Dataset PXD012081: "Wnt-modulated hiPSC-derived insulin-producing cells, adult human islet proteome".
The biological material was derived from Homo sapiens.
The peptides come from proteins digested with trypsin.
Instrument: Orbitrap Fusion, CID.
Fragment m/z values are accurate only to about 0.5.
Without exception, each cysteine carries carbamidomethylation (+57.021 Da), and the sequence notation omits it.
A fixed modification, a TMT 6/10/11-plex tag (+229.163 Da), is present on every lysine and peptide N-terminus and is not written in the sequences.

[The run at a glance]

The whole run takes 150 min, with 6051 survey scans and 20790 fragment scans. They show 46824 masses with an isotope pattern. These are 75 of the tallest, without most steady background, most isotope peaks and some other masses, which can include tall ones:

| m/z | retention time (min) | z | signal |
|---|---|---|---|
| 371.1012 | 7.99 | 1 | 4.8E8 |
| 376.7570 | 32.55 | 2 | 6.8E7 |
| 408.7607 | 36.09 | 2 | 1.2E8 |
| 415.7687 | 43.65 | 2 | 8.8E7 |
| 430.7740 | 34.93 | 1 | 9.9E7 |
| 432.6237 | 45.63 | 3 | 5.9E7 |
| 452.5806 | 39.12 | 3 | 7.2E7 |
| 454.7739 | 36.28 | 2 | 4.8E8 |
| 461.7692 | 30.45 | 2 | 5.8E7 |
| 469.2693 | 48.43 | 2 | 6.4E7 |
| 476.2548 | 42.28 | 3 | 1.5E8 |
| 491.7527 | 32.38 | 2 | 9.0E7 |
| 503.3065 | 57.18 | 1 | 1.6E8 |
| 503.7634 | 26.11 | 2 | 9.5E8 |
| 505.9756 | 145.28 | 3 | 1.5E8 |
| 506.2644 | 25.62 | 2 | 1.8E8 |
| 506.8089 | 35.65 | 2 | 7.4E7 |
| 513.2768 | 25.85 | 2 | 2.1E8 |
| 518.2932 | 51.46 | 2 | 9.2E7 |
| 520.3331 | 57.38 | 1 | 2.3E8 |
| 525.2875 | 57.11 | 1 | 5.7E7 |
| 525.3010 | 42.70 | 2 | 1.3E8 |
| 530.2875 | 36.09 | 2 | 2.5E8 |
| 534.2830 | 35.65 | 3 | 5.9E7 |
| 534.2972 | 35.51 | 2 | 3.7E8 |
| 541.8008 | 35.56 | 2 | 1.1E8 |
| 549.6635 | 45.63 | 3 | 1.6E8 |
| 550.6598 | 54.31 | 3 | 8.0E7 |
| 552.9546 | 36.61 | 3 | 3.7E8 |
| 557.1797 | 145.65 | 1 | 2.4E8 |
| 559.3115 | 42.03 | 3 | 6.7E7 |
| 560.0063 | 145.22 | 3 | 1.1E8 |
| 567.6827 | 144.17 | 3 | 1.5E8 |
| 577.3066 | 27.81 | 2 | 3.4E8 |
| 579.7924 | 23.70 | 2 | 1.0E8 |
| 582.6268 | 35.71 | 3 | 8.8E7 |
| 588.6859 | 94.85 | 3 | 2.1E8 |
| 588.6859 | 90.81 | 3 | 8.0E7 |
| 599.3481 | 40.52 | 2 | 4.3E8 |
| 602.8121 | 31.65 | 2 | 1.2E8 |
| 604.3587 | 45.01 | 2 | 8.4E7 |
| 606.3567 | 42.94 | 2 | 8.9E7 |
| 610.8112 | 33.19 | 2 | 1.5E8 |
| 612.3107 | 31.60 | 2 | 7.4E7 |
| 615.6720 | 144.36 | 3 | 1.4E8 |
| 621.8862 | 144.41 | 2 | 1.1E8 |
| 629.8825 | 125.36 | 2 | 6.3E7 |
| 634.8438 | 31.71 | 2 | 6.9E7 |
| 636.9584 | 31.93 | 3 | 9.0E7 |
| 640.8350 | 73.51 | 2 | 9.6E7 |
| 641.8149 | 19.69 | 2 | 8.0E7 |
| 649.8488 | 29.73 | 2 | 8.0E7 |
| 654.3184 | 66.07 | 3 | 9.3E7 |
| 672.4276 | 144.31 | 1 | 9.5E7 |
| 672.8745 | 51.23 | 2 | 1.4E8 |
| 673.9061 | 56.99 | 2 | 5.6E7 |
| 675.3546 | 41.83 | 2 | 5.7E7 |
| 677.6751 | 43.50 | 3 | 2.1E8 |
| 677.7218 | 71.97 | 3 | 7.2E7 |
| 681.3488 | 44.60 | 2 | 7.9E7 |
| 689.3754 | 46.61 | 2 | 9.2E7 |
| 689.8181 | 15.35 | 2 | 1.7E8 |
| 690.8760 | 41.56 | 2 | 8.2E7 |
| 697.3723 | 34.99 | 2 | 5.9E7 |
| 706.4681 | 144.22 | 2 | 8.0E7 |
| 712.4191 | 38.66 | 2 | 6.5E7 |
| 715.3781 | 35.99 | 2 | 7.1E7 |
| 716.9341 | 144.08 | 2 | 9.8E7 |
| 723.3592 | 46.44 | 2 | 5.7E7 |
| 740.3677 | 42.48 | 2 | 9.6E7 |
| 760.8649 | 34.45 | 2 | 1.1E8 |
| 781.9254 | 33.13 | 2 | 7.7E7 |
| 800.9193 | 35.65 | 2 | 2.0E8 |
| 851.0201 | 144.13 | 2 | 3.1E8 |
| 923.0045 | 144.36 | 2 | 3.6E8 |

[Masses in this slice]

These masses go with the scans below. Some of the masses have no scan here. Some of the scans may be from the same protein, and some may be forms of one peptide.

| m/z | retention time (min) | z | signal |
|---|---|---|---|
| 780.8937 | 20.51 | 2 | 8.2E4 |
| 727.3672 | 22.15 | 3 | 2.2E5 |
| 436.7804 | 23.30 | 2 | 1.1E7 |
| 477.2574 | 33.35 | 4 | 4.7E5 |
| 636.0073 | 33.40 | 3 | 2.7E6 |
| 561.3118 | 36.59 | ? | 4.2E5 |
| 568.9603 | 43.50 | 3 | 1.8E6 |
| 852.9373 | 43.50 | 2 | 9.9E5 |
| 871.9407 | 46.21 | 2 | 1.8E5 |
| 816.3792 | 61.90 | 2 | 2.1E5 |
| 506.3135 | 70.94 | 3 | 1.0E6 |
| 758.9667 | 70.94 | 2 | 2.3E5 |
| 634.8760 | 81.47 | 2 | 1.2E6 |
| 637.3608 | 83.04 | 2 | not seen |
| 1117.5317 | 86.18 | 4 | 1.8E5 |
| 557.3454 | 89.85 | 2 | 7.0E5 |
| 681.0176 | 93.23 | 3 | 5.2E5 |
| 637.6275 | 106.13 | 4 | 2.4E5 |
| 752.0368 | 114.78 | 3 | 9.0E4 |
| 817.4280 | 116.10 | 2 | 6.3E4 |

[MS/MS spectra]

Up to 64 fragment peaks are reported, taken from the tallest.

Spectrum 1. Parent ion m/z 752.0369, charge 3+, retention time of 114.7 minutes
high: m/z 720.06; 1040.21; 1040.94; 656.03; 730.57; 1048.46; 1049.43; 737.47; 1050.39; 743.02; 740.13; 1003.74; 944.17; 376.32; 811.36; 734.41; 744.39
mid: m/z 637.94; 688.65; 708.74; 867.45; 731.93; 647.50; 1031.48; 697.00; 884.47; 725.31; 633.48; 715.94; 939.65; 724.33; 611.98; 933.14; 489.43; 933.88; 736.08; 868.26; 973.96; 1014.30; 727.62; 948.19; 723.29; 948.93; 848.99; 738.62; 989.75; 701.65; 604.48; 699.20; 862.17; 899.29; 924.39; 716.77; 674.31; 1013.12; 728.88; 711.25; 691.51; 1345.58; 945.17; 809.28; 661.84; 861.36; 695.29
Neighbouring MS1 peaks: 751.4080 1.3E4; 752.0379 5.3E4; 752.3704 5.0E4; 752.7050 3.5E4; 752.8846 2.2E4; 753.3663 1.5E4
Top hit: EQAGEAEGAQAVTQLMVDR and a sodium ion in place of a proton (+21.982 Da), position not fixed by the fragments
Confidence: 0.40
From: AP-3 complex subunit delta-1 (AP3D1, O14617), if the peptide is right
Fragment assignments:
y13²⁺ 720.06
b18²⁺ 1040.21
b14²⁺ or y15-H2O²⁺ 811.36
b5 744.39
b11²⁺ 647.50
b12²⁺ 697.00
y17²⁺ 884.47
y5 633.48
b10²⁺ 611.98
y18²⁺ 948.93
y16²⁺ 848.99

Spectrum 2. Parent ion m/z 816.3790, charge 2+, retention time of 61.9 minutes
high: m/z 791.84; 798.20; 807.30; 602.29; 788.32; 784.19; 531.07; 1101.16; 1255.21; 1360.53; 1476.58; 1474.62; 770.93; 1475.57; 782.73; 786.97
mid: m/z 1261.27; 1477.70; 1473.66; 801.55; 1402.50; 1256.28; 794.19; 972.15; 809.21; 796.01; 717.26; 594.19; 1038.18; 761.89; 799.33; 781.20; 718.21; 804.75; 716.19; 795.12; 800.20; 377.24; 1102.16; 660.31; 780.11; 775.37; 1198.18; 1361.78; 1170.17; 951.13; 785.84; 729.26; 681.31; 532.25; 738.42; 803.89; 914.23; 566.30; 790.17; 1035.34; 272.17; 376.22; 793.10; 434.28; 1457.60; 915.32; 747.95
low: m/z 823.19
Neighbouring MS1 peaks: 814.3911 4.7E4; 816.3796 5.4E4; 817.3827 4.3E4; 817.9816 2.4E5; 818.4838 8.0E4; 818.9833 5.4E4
Top hit: FGCSQYECVPR
Confidence: 0.99
From: Reversion-inducing cysteine-rich protein with Kazal motifs (RECK, O95980)
Fragment assignments:
precursor-H2O²⁺ 807.30
y4 531.07
b7 1101.16
y10 1255.21
b9 1360.53
b8 1261.27
y10 iso1 1256.28
b6 972.15
b5 809.21
b3 594.19
y8 1038.18
a5 781.20
b1 377.24
b7 iso1 1102.16
y5 660.31
y9 1198.18
y7 951.13
b4 681.31
y4 iso1 532.25
y2 272.17
b2 434.28
b10 1457.60
y6 823.19

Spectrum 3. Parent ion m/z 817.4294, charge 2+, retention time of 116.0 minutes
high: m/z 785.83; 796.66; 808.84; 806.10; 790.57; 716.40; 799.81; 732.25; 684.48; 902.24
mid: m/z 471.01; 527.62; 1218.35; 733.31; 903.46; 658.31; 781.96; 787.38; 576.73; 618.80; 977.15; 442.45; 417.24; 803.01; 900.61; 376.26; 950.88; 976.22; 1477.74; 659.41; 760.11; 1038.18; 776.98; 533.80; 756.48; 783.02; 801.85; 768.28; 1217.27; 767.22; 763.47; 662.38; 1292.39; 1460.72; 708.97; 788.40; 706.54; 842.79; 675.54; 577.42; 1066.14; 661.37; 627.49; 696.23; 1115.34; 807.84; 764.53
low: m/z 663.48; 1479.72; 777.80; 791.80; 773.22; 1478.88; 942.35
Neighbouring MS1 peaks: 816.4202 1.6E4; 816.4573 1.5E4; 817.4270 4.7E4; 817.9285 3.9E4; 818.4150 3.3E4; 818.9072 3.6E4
Top hit: LTVDEDLSDIER
Confidence: 0.90
From: Serine/threonine-protein phosphatase 4 regulatory subunit 4 (PPP4R4, Q6NUP7)
Fragment assignments:
y6 732.25
b6 902.24
b4 658.31
b5 787.38
y3 417.24
y8 976.22
b4 iso1 659.41
b5 iso1 788.40

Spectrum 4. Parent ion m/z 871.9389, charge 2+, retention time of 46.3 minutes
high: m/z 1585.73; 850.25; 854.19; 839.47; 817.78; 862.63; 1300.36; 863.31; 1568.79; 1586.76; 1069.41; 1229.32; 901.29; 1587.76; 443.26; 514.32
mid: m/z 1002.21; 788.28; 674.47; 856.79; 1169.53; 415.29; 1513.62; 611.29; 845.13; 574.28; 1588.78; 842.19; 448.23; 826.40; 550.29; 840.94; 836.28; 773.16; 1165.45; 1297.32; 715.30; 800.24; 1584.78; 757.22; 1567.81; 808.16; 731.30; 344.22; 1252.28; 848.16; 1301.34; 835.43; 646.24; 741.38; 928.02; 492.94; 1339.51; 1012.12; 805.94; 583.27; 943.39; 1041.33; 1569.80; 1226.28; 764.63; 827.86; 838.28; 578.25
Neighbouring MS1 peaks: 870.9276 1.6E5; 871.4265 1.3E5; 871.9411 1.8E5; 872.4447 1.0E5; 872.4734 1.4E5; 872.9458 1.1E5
Top hit: GGVACGGLTYSSTAGR
Confidence: 0.99
Fragment assignments:
precursor-H2O²⁺ 862.63
y13 1300.36
b15 1568.79
y11 1069.41
y12 1229.32
b8 901.29
b3 443.26
b4 514.32
b7 788.28
b5 674.47
a3 415.29
y8 842.19
b10 1165.45
b6 731.30
b2 344.22
y13 iso1 1301.34
a5 646.24
y7 741.38
b12 1339.51
b15 iso1 1569.80
y6 578.25

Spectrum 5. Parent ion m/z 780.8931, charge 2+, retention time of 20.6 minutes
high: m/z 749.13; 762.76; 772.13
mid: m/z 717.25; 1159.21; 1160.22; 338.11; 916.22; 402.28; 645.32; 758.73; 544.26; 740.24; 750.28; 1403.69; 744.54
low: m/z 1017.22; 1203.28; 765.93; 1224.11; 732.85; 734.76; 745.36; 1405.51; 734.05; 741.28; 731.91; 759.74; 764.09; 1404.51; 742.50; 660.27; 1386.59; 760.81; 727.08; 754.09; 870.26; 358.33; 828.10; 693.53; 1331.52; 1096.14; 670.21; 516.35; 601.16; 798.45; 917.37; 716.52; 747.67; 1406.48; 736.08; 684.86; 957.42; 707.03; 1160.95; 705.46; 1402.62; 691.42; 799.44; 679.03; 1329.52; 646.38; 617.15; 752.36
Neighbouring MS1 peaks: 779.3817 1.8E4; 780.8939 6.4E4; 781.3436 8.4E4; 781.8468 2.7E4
Top hit: QGETPGASSDLNR
Confidence: 0.99
From: Laminin subunit alpha-1 (LAMA1, P25391)
Fragment assignments:
b10 1159.21
b10 iso1 1160.22
y9 916.22
y3 402.28
b4 645.32
b3 544.26
b12 1386.59
b7 870.26
y9 iso1 917.37
b4 iso1 646.38

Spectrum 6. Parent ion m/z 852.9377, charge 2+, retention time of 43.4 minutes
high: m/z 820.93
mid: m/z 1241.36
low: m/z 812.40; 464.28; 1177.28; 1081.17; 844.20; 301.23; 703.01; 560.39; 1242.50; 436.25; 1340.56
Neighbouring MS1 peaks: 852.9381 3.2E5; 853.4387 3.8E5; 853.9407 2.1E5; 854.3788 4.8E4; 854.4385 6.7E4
Top hit: AYPNNYETM[+15.9949]K
Confidence: 0.90
From: RNA polymerase-associated protein CTR9 homolog (CTR9, Q6PD62)
Fragment assignments:
y8 1241.36
b2 464.28
y8 iso1 1242.50
a2 436.25

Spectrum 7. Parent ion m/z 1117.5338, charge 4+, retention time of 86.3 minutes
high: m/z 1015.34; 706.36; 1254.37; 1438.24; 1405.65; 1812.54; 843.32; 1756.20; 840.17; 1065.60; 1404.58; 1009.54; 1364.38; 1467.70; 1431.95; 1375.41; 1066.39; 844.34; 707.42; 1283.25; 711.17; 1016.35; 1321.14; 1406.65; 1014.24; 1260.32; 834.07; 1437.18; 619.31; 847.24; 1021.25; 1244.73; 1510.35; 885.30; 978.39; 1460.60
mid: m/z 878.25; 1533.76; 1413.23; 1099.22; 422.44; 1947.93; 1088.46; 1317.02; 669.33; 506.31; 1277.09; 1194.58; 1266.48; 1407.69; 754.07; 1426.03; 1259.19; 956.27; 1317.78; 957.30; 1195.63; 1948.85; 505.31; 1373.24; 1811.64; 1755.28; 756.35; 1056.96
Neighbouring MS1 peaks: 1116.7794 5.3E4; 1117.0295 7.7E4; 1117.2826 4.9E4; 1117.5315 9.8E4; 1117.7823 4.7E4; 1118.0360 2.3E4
Top hit: IYYSEETSSDQGNEDEEEPKEVSSSTELHSNEK selected as M+3
Confidence: 0.90
From: 1-phosphatidylinositol 4,5-bisphosphate phosphodiesterase gamma-1 (PLCG1, P19174)
Fragment assignments:
y4 706.36
y21²⁺ 1438.24
y5 843.32
y18³⁺ 840.17
y15²⁺ 1065.60
b10 1404.58
y5 iso1 844.34
y4 iso1 707.42
b6 1014.24
y3 619.31
b5 885.30
y22³⁺ 978.39
y19³⁺ 878.25
y5²⁺ 422.44
b15 1947.93
y25³⁺ 1088.46
y19²⁺ 1317.02
b3 669.33
b2 506.31
y17²⁺ 1194.58
y18²⁺ 1259.19
y6 956.27
b15 iso1 1948.85
y2 505.31
b28²⁺ 1811.64
b27²⁺ 1755.28
b4 756.35

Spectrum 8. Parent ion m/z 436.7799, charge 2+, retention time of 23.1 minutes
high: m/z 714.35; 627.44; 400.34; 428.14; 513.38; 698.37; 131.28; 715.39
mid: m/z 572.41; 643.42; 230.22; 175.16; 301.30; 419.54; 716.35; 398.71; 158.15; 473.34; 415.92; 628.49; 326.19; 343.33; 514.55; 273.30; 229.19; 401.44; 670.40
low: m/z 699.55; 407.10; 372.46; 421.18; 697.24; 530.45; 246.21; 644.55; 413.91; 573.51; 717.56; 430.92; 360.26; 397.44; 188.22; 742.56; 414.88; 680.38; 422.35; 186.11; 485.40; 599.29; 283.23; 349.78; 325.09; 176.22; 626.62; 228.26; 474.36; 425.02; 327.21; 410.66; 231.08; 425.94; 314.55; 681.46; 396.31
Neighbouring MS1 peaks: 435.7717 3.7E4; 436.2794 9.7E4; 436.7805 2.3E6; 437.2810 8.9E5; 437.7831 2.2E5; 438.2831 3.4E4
Top hit: LGGLGAR
Confidence: 0.45
Not ruled out: IGGLGAR (prob. 0.15)
Leucine and isoleucine cannot be told apart here.
From: Mitochondrial intermediate peptidase (MIPEP, Q99797) (or a close relative), if the peptide is right
Fragment assignments (best match):
b5 627.44
b2 400.34
precursor-H2O²⁺ 428.14
b6 698.37
y1 175.16
y1-NH3 158.15
y5 473.34
b5 iso1 628.49
b1 343.33
y2-NH3 229.19
b2 iso1 401.44
b6 iso1 699.55
a2 372.46
y6 530.45
y2 246.21
b6-H2O 680.38
y5 iso1 474.36
b6-H2O iso1 681.46

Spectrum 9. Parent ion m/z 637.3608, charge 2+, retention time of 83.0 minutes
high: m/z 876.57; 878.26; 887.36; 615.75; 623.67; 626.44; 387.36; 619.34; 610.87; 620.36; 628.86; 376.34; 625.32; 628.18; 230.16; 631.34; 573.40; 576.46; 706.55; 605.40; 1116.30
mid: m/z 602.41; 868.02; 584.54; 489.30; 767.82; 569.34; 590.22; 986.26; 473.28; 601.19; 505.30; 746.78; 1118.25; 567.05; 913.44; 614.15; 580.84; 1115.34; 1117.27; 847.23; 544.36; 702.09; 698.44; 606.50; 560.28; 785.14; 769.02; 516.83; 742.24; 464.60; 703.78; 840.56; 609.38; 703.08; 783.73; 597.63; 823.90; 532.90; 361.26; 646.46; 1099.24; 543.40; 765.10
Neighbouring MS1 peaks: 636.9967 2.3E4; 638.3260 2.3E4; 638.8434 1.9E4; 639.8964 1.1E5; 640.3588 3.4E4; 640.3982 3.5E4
Top hit: MQSPVDVIR
Confidence: 0.98
From: Polypeptide N-acetylgalactosaminyltransferase 12 (GALNT12, Q8IXK2)
Fragment assignments:
b6 887.36
y3 387.36
b3 576.46
b2 489.30
y8 913.44
y6 698.44
b1 361.26

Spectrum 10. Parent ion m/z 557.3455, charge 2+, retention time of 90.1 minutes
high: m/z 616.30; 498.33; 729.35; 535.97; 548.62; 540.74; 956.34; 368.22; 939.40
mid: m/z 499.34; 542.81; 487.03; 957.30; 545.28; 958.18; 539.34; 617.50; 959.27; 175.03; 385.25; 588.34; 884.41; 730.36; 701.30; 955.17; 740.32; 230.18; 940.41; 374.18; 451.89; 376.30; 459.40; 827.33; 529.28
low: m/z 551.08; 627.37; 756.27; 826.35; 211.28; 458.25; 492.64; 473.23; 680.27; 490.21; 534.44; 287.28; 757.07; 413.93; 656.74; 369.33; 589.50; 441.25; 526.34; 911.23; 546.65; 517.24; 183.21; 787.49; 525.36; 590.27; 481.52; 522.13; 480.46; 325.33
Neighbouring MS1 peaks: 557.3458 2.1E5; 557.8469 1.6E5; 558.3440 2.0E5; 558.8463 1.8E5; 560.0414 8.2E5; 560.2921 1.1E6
Top hit: GSIEIPLR
Confidence: 0.99
From: RNA polymerase-associated protein CTR9 homolog (CTR9, Q6PD62)
Fragment assignments:
b4 616.30
y4 498.33
b5 729.35
precursor-H2O²⁺ 548.62
y3-NH3 368.22
b7 939.40
y4 iso1 499.34
b3 487.03
b4 iso1 617.50
y1 175.03
y3 385.25
a4 588.34
b5 iso1 730.36
y6 740.32
b7 iso1 940.41
b2 374.18
y7 827.33
y5 627.37
b6 826.35
b1 287.28
y3-NH3 iso1 369.33

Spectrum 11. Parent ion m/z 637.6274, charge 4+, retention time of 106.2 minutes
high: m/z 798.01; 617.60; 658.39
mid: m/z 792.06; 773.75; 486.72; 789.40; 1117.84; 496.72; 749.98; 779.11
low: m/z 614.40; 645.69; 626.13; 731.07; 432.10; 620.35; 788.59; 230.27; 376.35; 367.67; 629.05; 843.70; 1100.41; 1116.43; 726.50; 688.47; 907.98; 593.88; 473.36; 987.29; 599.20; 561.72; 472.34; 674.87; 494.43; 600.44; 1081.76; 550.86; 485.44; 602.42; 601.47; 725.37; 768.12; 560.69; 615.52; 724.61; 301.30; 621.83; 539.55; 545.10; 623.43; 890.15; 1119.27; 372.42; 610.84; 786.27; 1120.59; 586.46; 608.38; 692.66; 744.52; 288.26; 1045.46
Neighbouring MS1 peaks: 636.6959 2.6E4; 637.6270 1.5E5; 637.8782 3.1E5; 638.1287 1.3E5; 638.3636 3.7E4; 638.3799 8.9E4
Top hit: AALEKPMDLEEEKK
Confidence: 0.99
From: Calmegin (CLGN, O14967)
Fragment assignments:
y6²⁺ 617.60
b5²⁺ 486.72
y9²⁺ 789.40
b10²⁺ 779.11
b4 614.40
y1 376.35
b11²⁺ 843.70
b12²⁺ 907.98
y7²⁺ 674.87
b4 iso1 615.52

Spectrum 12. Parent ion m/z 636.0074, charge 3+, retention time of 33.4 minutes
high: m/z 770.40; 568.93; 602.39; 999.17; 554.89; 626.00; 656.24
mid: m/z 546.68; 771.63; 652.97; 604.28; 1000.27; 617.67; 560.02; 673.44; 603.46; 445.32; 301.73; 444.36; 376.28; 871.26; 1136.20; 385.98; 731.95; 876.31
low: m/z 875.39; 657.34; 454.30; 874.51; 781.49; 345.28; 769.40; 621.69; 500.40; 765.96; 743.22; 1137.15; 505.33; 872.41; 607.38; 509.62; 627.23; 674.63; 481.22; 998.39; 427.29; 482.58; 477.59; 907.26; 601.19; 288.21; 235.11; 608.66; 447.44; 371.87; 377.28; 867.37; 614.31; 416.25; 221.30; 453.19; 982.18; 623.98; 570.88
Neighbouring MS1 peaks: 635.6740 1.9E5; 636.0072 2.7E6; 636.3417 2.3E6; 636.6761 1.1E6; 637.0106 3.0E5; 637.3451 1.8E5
Top hit: DVPDSQQHPAPEK
Confidence: 0.99
From: Bromodomain-containing protein 4 (BRD4, O60885)
Fragment assignments:
y5 770.40
b8²⁺ 568.93
y3 602.39
b7 999.17
y9²⁺ 626.00
b4 656.24
b10²⁺ 652.97
b7 iso1 1000.27
b9²⁺ 617.67
y4 673.44
y3 iso1 603.46
y6-H2O²⁺ 445.32
y3²⁺ 301.73
b2 444.36
y1 376.28
b6 871.26
y11²⁺ 731.95
b4 iso1 657.34
y6²⁺ 454.30
y12²⁺ 781.49
b1 345.28
b7²⁺ 500.40
b12²⁺ 765.96
b5 743.22
y2 505.33
b6 iso1 872.41
y4 iso1 674.63
y6 907.26
y1 iso1 377.28

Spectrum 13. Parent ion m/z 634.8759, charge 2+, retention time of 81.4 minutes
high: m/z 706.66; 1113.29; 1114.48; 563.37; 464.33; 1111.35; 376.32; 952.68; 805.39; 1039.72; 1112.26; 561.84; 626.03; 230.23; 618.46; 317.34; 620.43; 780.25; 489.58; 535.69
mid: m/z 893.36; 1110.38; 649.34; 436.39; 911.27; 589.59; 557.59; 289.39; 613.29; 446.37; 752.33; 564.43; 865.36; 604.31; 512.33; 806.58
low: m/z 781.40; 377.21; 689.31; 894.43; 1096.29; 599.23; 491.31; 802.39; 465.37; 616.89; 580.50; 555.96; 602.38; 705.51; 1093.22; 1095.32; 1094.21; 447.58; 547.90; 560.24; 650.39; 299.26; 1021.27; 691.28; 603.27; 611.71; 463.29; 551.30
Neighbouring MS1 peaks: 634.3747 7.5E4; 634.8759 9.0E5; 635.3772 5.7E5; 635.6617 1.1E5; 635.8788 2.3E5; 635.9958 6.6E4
Top hit: SFVGCIK
Confidence: 0.90
Not ruled out: SFVGCLK (prob. 0.05)
Leucine and isoleucine cannot be told apart here.
From: Laminin subunit alpha-1 (LAMA1, P25391) (or a close relative)
Fragment assignments (best match):
y4 706.66
b3 563.37
b2 464.33
y1 376.32
y6 952.68
y5 805.39
precursor-H2O²⁺ 626.03
b1 317.34
b4 620.43
b5 780.25
y2 489.58
b6 893.36
y3 649.34
a2 436.39
a1 289.39
b2-H2O 446.37
b3 iso1 564.43
y5 iso1 806.58
b5 iso1 781.40
y1 iso1 377.21
b6 iso1 894.43
b2 iso1 465.37
b4-H2O 602.38
y3 iso1 650.39

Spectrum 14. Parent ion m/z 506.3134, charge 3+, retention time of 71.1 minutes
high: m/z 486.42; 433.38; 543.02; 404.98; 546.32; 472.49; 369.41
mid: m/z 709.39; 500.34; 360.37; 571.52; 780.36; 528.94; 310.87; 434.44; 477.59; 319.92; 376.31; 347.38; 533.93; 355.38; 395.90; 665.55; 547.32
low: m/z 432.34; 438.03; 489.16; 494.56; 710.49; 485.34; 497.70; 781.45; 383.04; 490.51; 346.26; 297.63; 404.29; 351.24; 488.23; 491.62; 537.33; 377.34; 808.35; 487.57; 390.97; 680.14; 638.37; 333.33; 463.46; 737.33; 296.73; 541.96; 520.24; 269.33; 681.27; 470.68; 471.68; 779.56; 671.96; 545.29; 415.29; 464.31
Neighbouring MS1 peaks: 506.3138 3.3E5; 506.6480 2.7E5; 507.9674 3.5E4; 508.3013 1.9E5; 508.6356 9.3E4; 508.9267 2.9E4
Top hit: VAHTVAYLGK
Confidence: 0.99
From: Prostaglandin E synthase (PTGES, O14684)
Fragment assignments:
b7²⁺ 486.42
y2 433.38
b8²⁺ 543.02
b6²⁺ 404.98
y3 546.32
b5²⁺ 369.41
y4 709.39
precursor-H2O³⁺ 500.34
b5-H2O²⁺ 360.37
b9²⁺ 571.52
y5 780.36
y2 iso1 434.44
b4²⁺ 319.92
y1 376.31
b8-H2O²⁺ 533.93
y3 iso1 547.32
y4 iso1 710.49
y5 iso1 781.45
b3 537.33
y1 iso1 377.34
b6 808.35

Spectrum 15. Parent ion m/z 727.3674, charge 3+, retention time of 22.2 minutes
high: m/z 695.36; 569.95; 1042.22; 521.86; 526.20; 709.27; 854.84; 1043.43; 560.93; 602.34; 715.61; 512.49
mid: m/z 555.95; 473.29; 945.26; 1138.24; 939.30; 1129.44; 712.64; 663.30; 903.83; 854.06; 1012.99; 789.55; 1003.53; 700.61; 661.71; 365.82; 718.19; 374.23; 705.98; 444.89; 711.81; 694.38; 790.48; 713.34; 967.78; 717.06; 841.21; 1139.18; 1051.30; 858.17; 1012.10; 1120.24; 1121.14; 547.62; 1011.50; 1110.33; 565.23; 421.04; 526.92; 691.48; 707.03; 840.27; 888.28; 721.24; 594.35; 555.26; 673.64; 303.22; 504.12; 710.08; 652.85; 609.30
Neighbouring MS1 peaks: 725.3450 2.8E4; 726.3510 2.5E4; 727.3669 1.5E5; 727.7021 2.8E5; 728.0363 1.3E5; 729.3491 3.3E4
Top hit: RQSEGTYSPSQQEVAGAR
Confidence: 0.99
From: Protein crumbs homolog 2 (CRB2, Q5IJ48)
Fragment assignments:
b8²⁺ 569.95
y10 1042.22
y10²⁺ 521.86
b7²⁺ 526.20
y6 602.34
y9²⁺ or y5 473.29
y9 945.26
b8 1138.24
b15²⁺ 939.30
y11 1129.44
b14²⁺ 903.83
b17²⁺ 1003.53
b10²⁺ 661.71
b4²⁺ or y7²⁺ 365.82
y4 374.23
b6²⁺ 444.89
b16²⁺ 967.78
y8-NH3 841.21
b8 iso1 1139.18
b7 1051.30
y8 858.17
y11²⁺ 565.23
y8-H2O 840.27
b6 888.28
precursor-H2O³⁺ 721.24
y3 303.22
b10-H2O²⁺ 652.85
b9-H2O²⁺ 609.30

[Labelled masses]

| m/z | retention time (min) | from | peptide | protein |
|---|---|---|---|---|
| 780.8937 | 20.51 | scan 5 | QGETPGASSDLNR | LAMA1 |
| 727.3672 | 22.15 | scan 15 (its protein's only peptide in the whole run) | RQSEGTYSPSQQEVAGAR | CRB2 (rests on one peptide) |
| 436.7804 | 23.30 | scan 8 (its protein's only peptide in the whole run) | LGGLGAR (only a guess) | MIPEP (or a close relative), if the peptide is right (rests on one peptide) |
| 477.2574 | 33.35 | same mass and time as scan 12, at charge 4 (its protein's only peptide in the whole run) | DVPDSQQHPAPEK | BRD4 (rests on one peptide) |
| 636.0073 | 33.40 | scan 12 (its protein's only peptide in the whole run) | DVPDSQQHPAPEK | BRD4 (rests on one peptide) |
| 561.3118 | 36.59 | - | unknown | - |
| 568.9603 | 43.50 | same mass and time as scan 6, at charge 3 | AYPNNYETM[+15.9949]K | CTR9 |
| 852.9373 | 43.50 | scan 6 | AYPNNYETM[+15.9949]K | CTR9 |
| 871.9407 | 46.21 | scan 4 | GGVACGGLTYSSTAGR | - |
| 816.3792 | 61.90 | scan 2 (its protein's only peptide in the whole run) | FGCSQYECVPR | RECK (rests on one peptide) |
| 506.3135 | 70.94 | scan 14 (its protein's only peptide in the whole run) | VAHTVAYLGK | PTGES (rests on one peptide) |
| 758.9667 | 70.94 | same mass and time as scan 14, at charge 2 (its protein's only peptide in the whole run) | VAHTVAYLGK | PTGES (rests on one peptide) |
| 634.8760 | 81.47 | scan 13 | SFVGCIK | LAMA1 (or a close relative) |
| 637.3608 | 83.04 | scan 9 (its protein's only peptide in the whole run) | MQSPVDVIR | GALNT12 (rests on one peptide) |
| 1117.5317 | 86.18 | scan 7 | IYYSEETSSDQGNEDEEEPKEVSSSTELHSNEK selected as M+3 | PLCG1 |
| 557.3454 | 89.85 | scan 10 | GSIEIPLR | CTR9 |
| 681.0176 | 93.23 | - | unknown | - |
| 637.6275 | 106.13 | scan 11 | AALEKPMDLEEEKK | CLGN |
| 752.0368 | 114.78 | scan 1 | EQAGEAEGAQAVTQLMVDR and a sodium ion in place of a proton (+21.982 Da), position not fixed by the fragments (only a guess) | AP3D1, if the peptide is right |
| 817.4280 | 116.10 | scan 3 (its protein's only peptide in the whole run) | LTVDEDLSDIER | PPP4R4 (rests on one peptide) |

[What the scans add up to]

- Scans 5 and 13: 2 peptides of Laminin subunit alpha-1 (LAMA1, P25391). These scans cover residues 2416-2428 and 2453-2459 of its 3075 residues. 1 of the peptides could also come from a close relative.
- Scans 6 and 10: 2 peptides of RNA polymerase-associated protein CTR9 homolog (CTR9, Q6PD62). These scans cover residues 4-11 and 370-379 of its 1173 residues.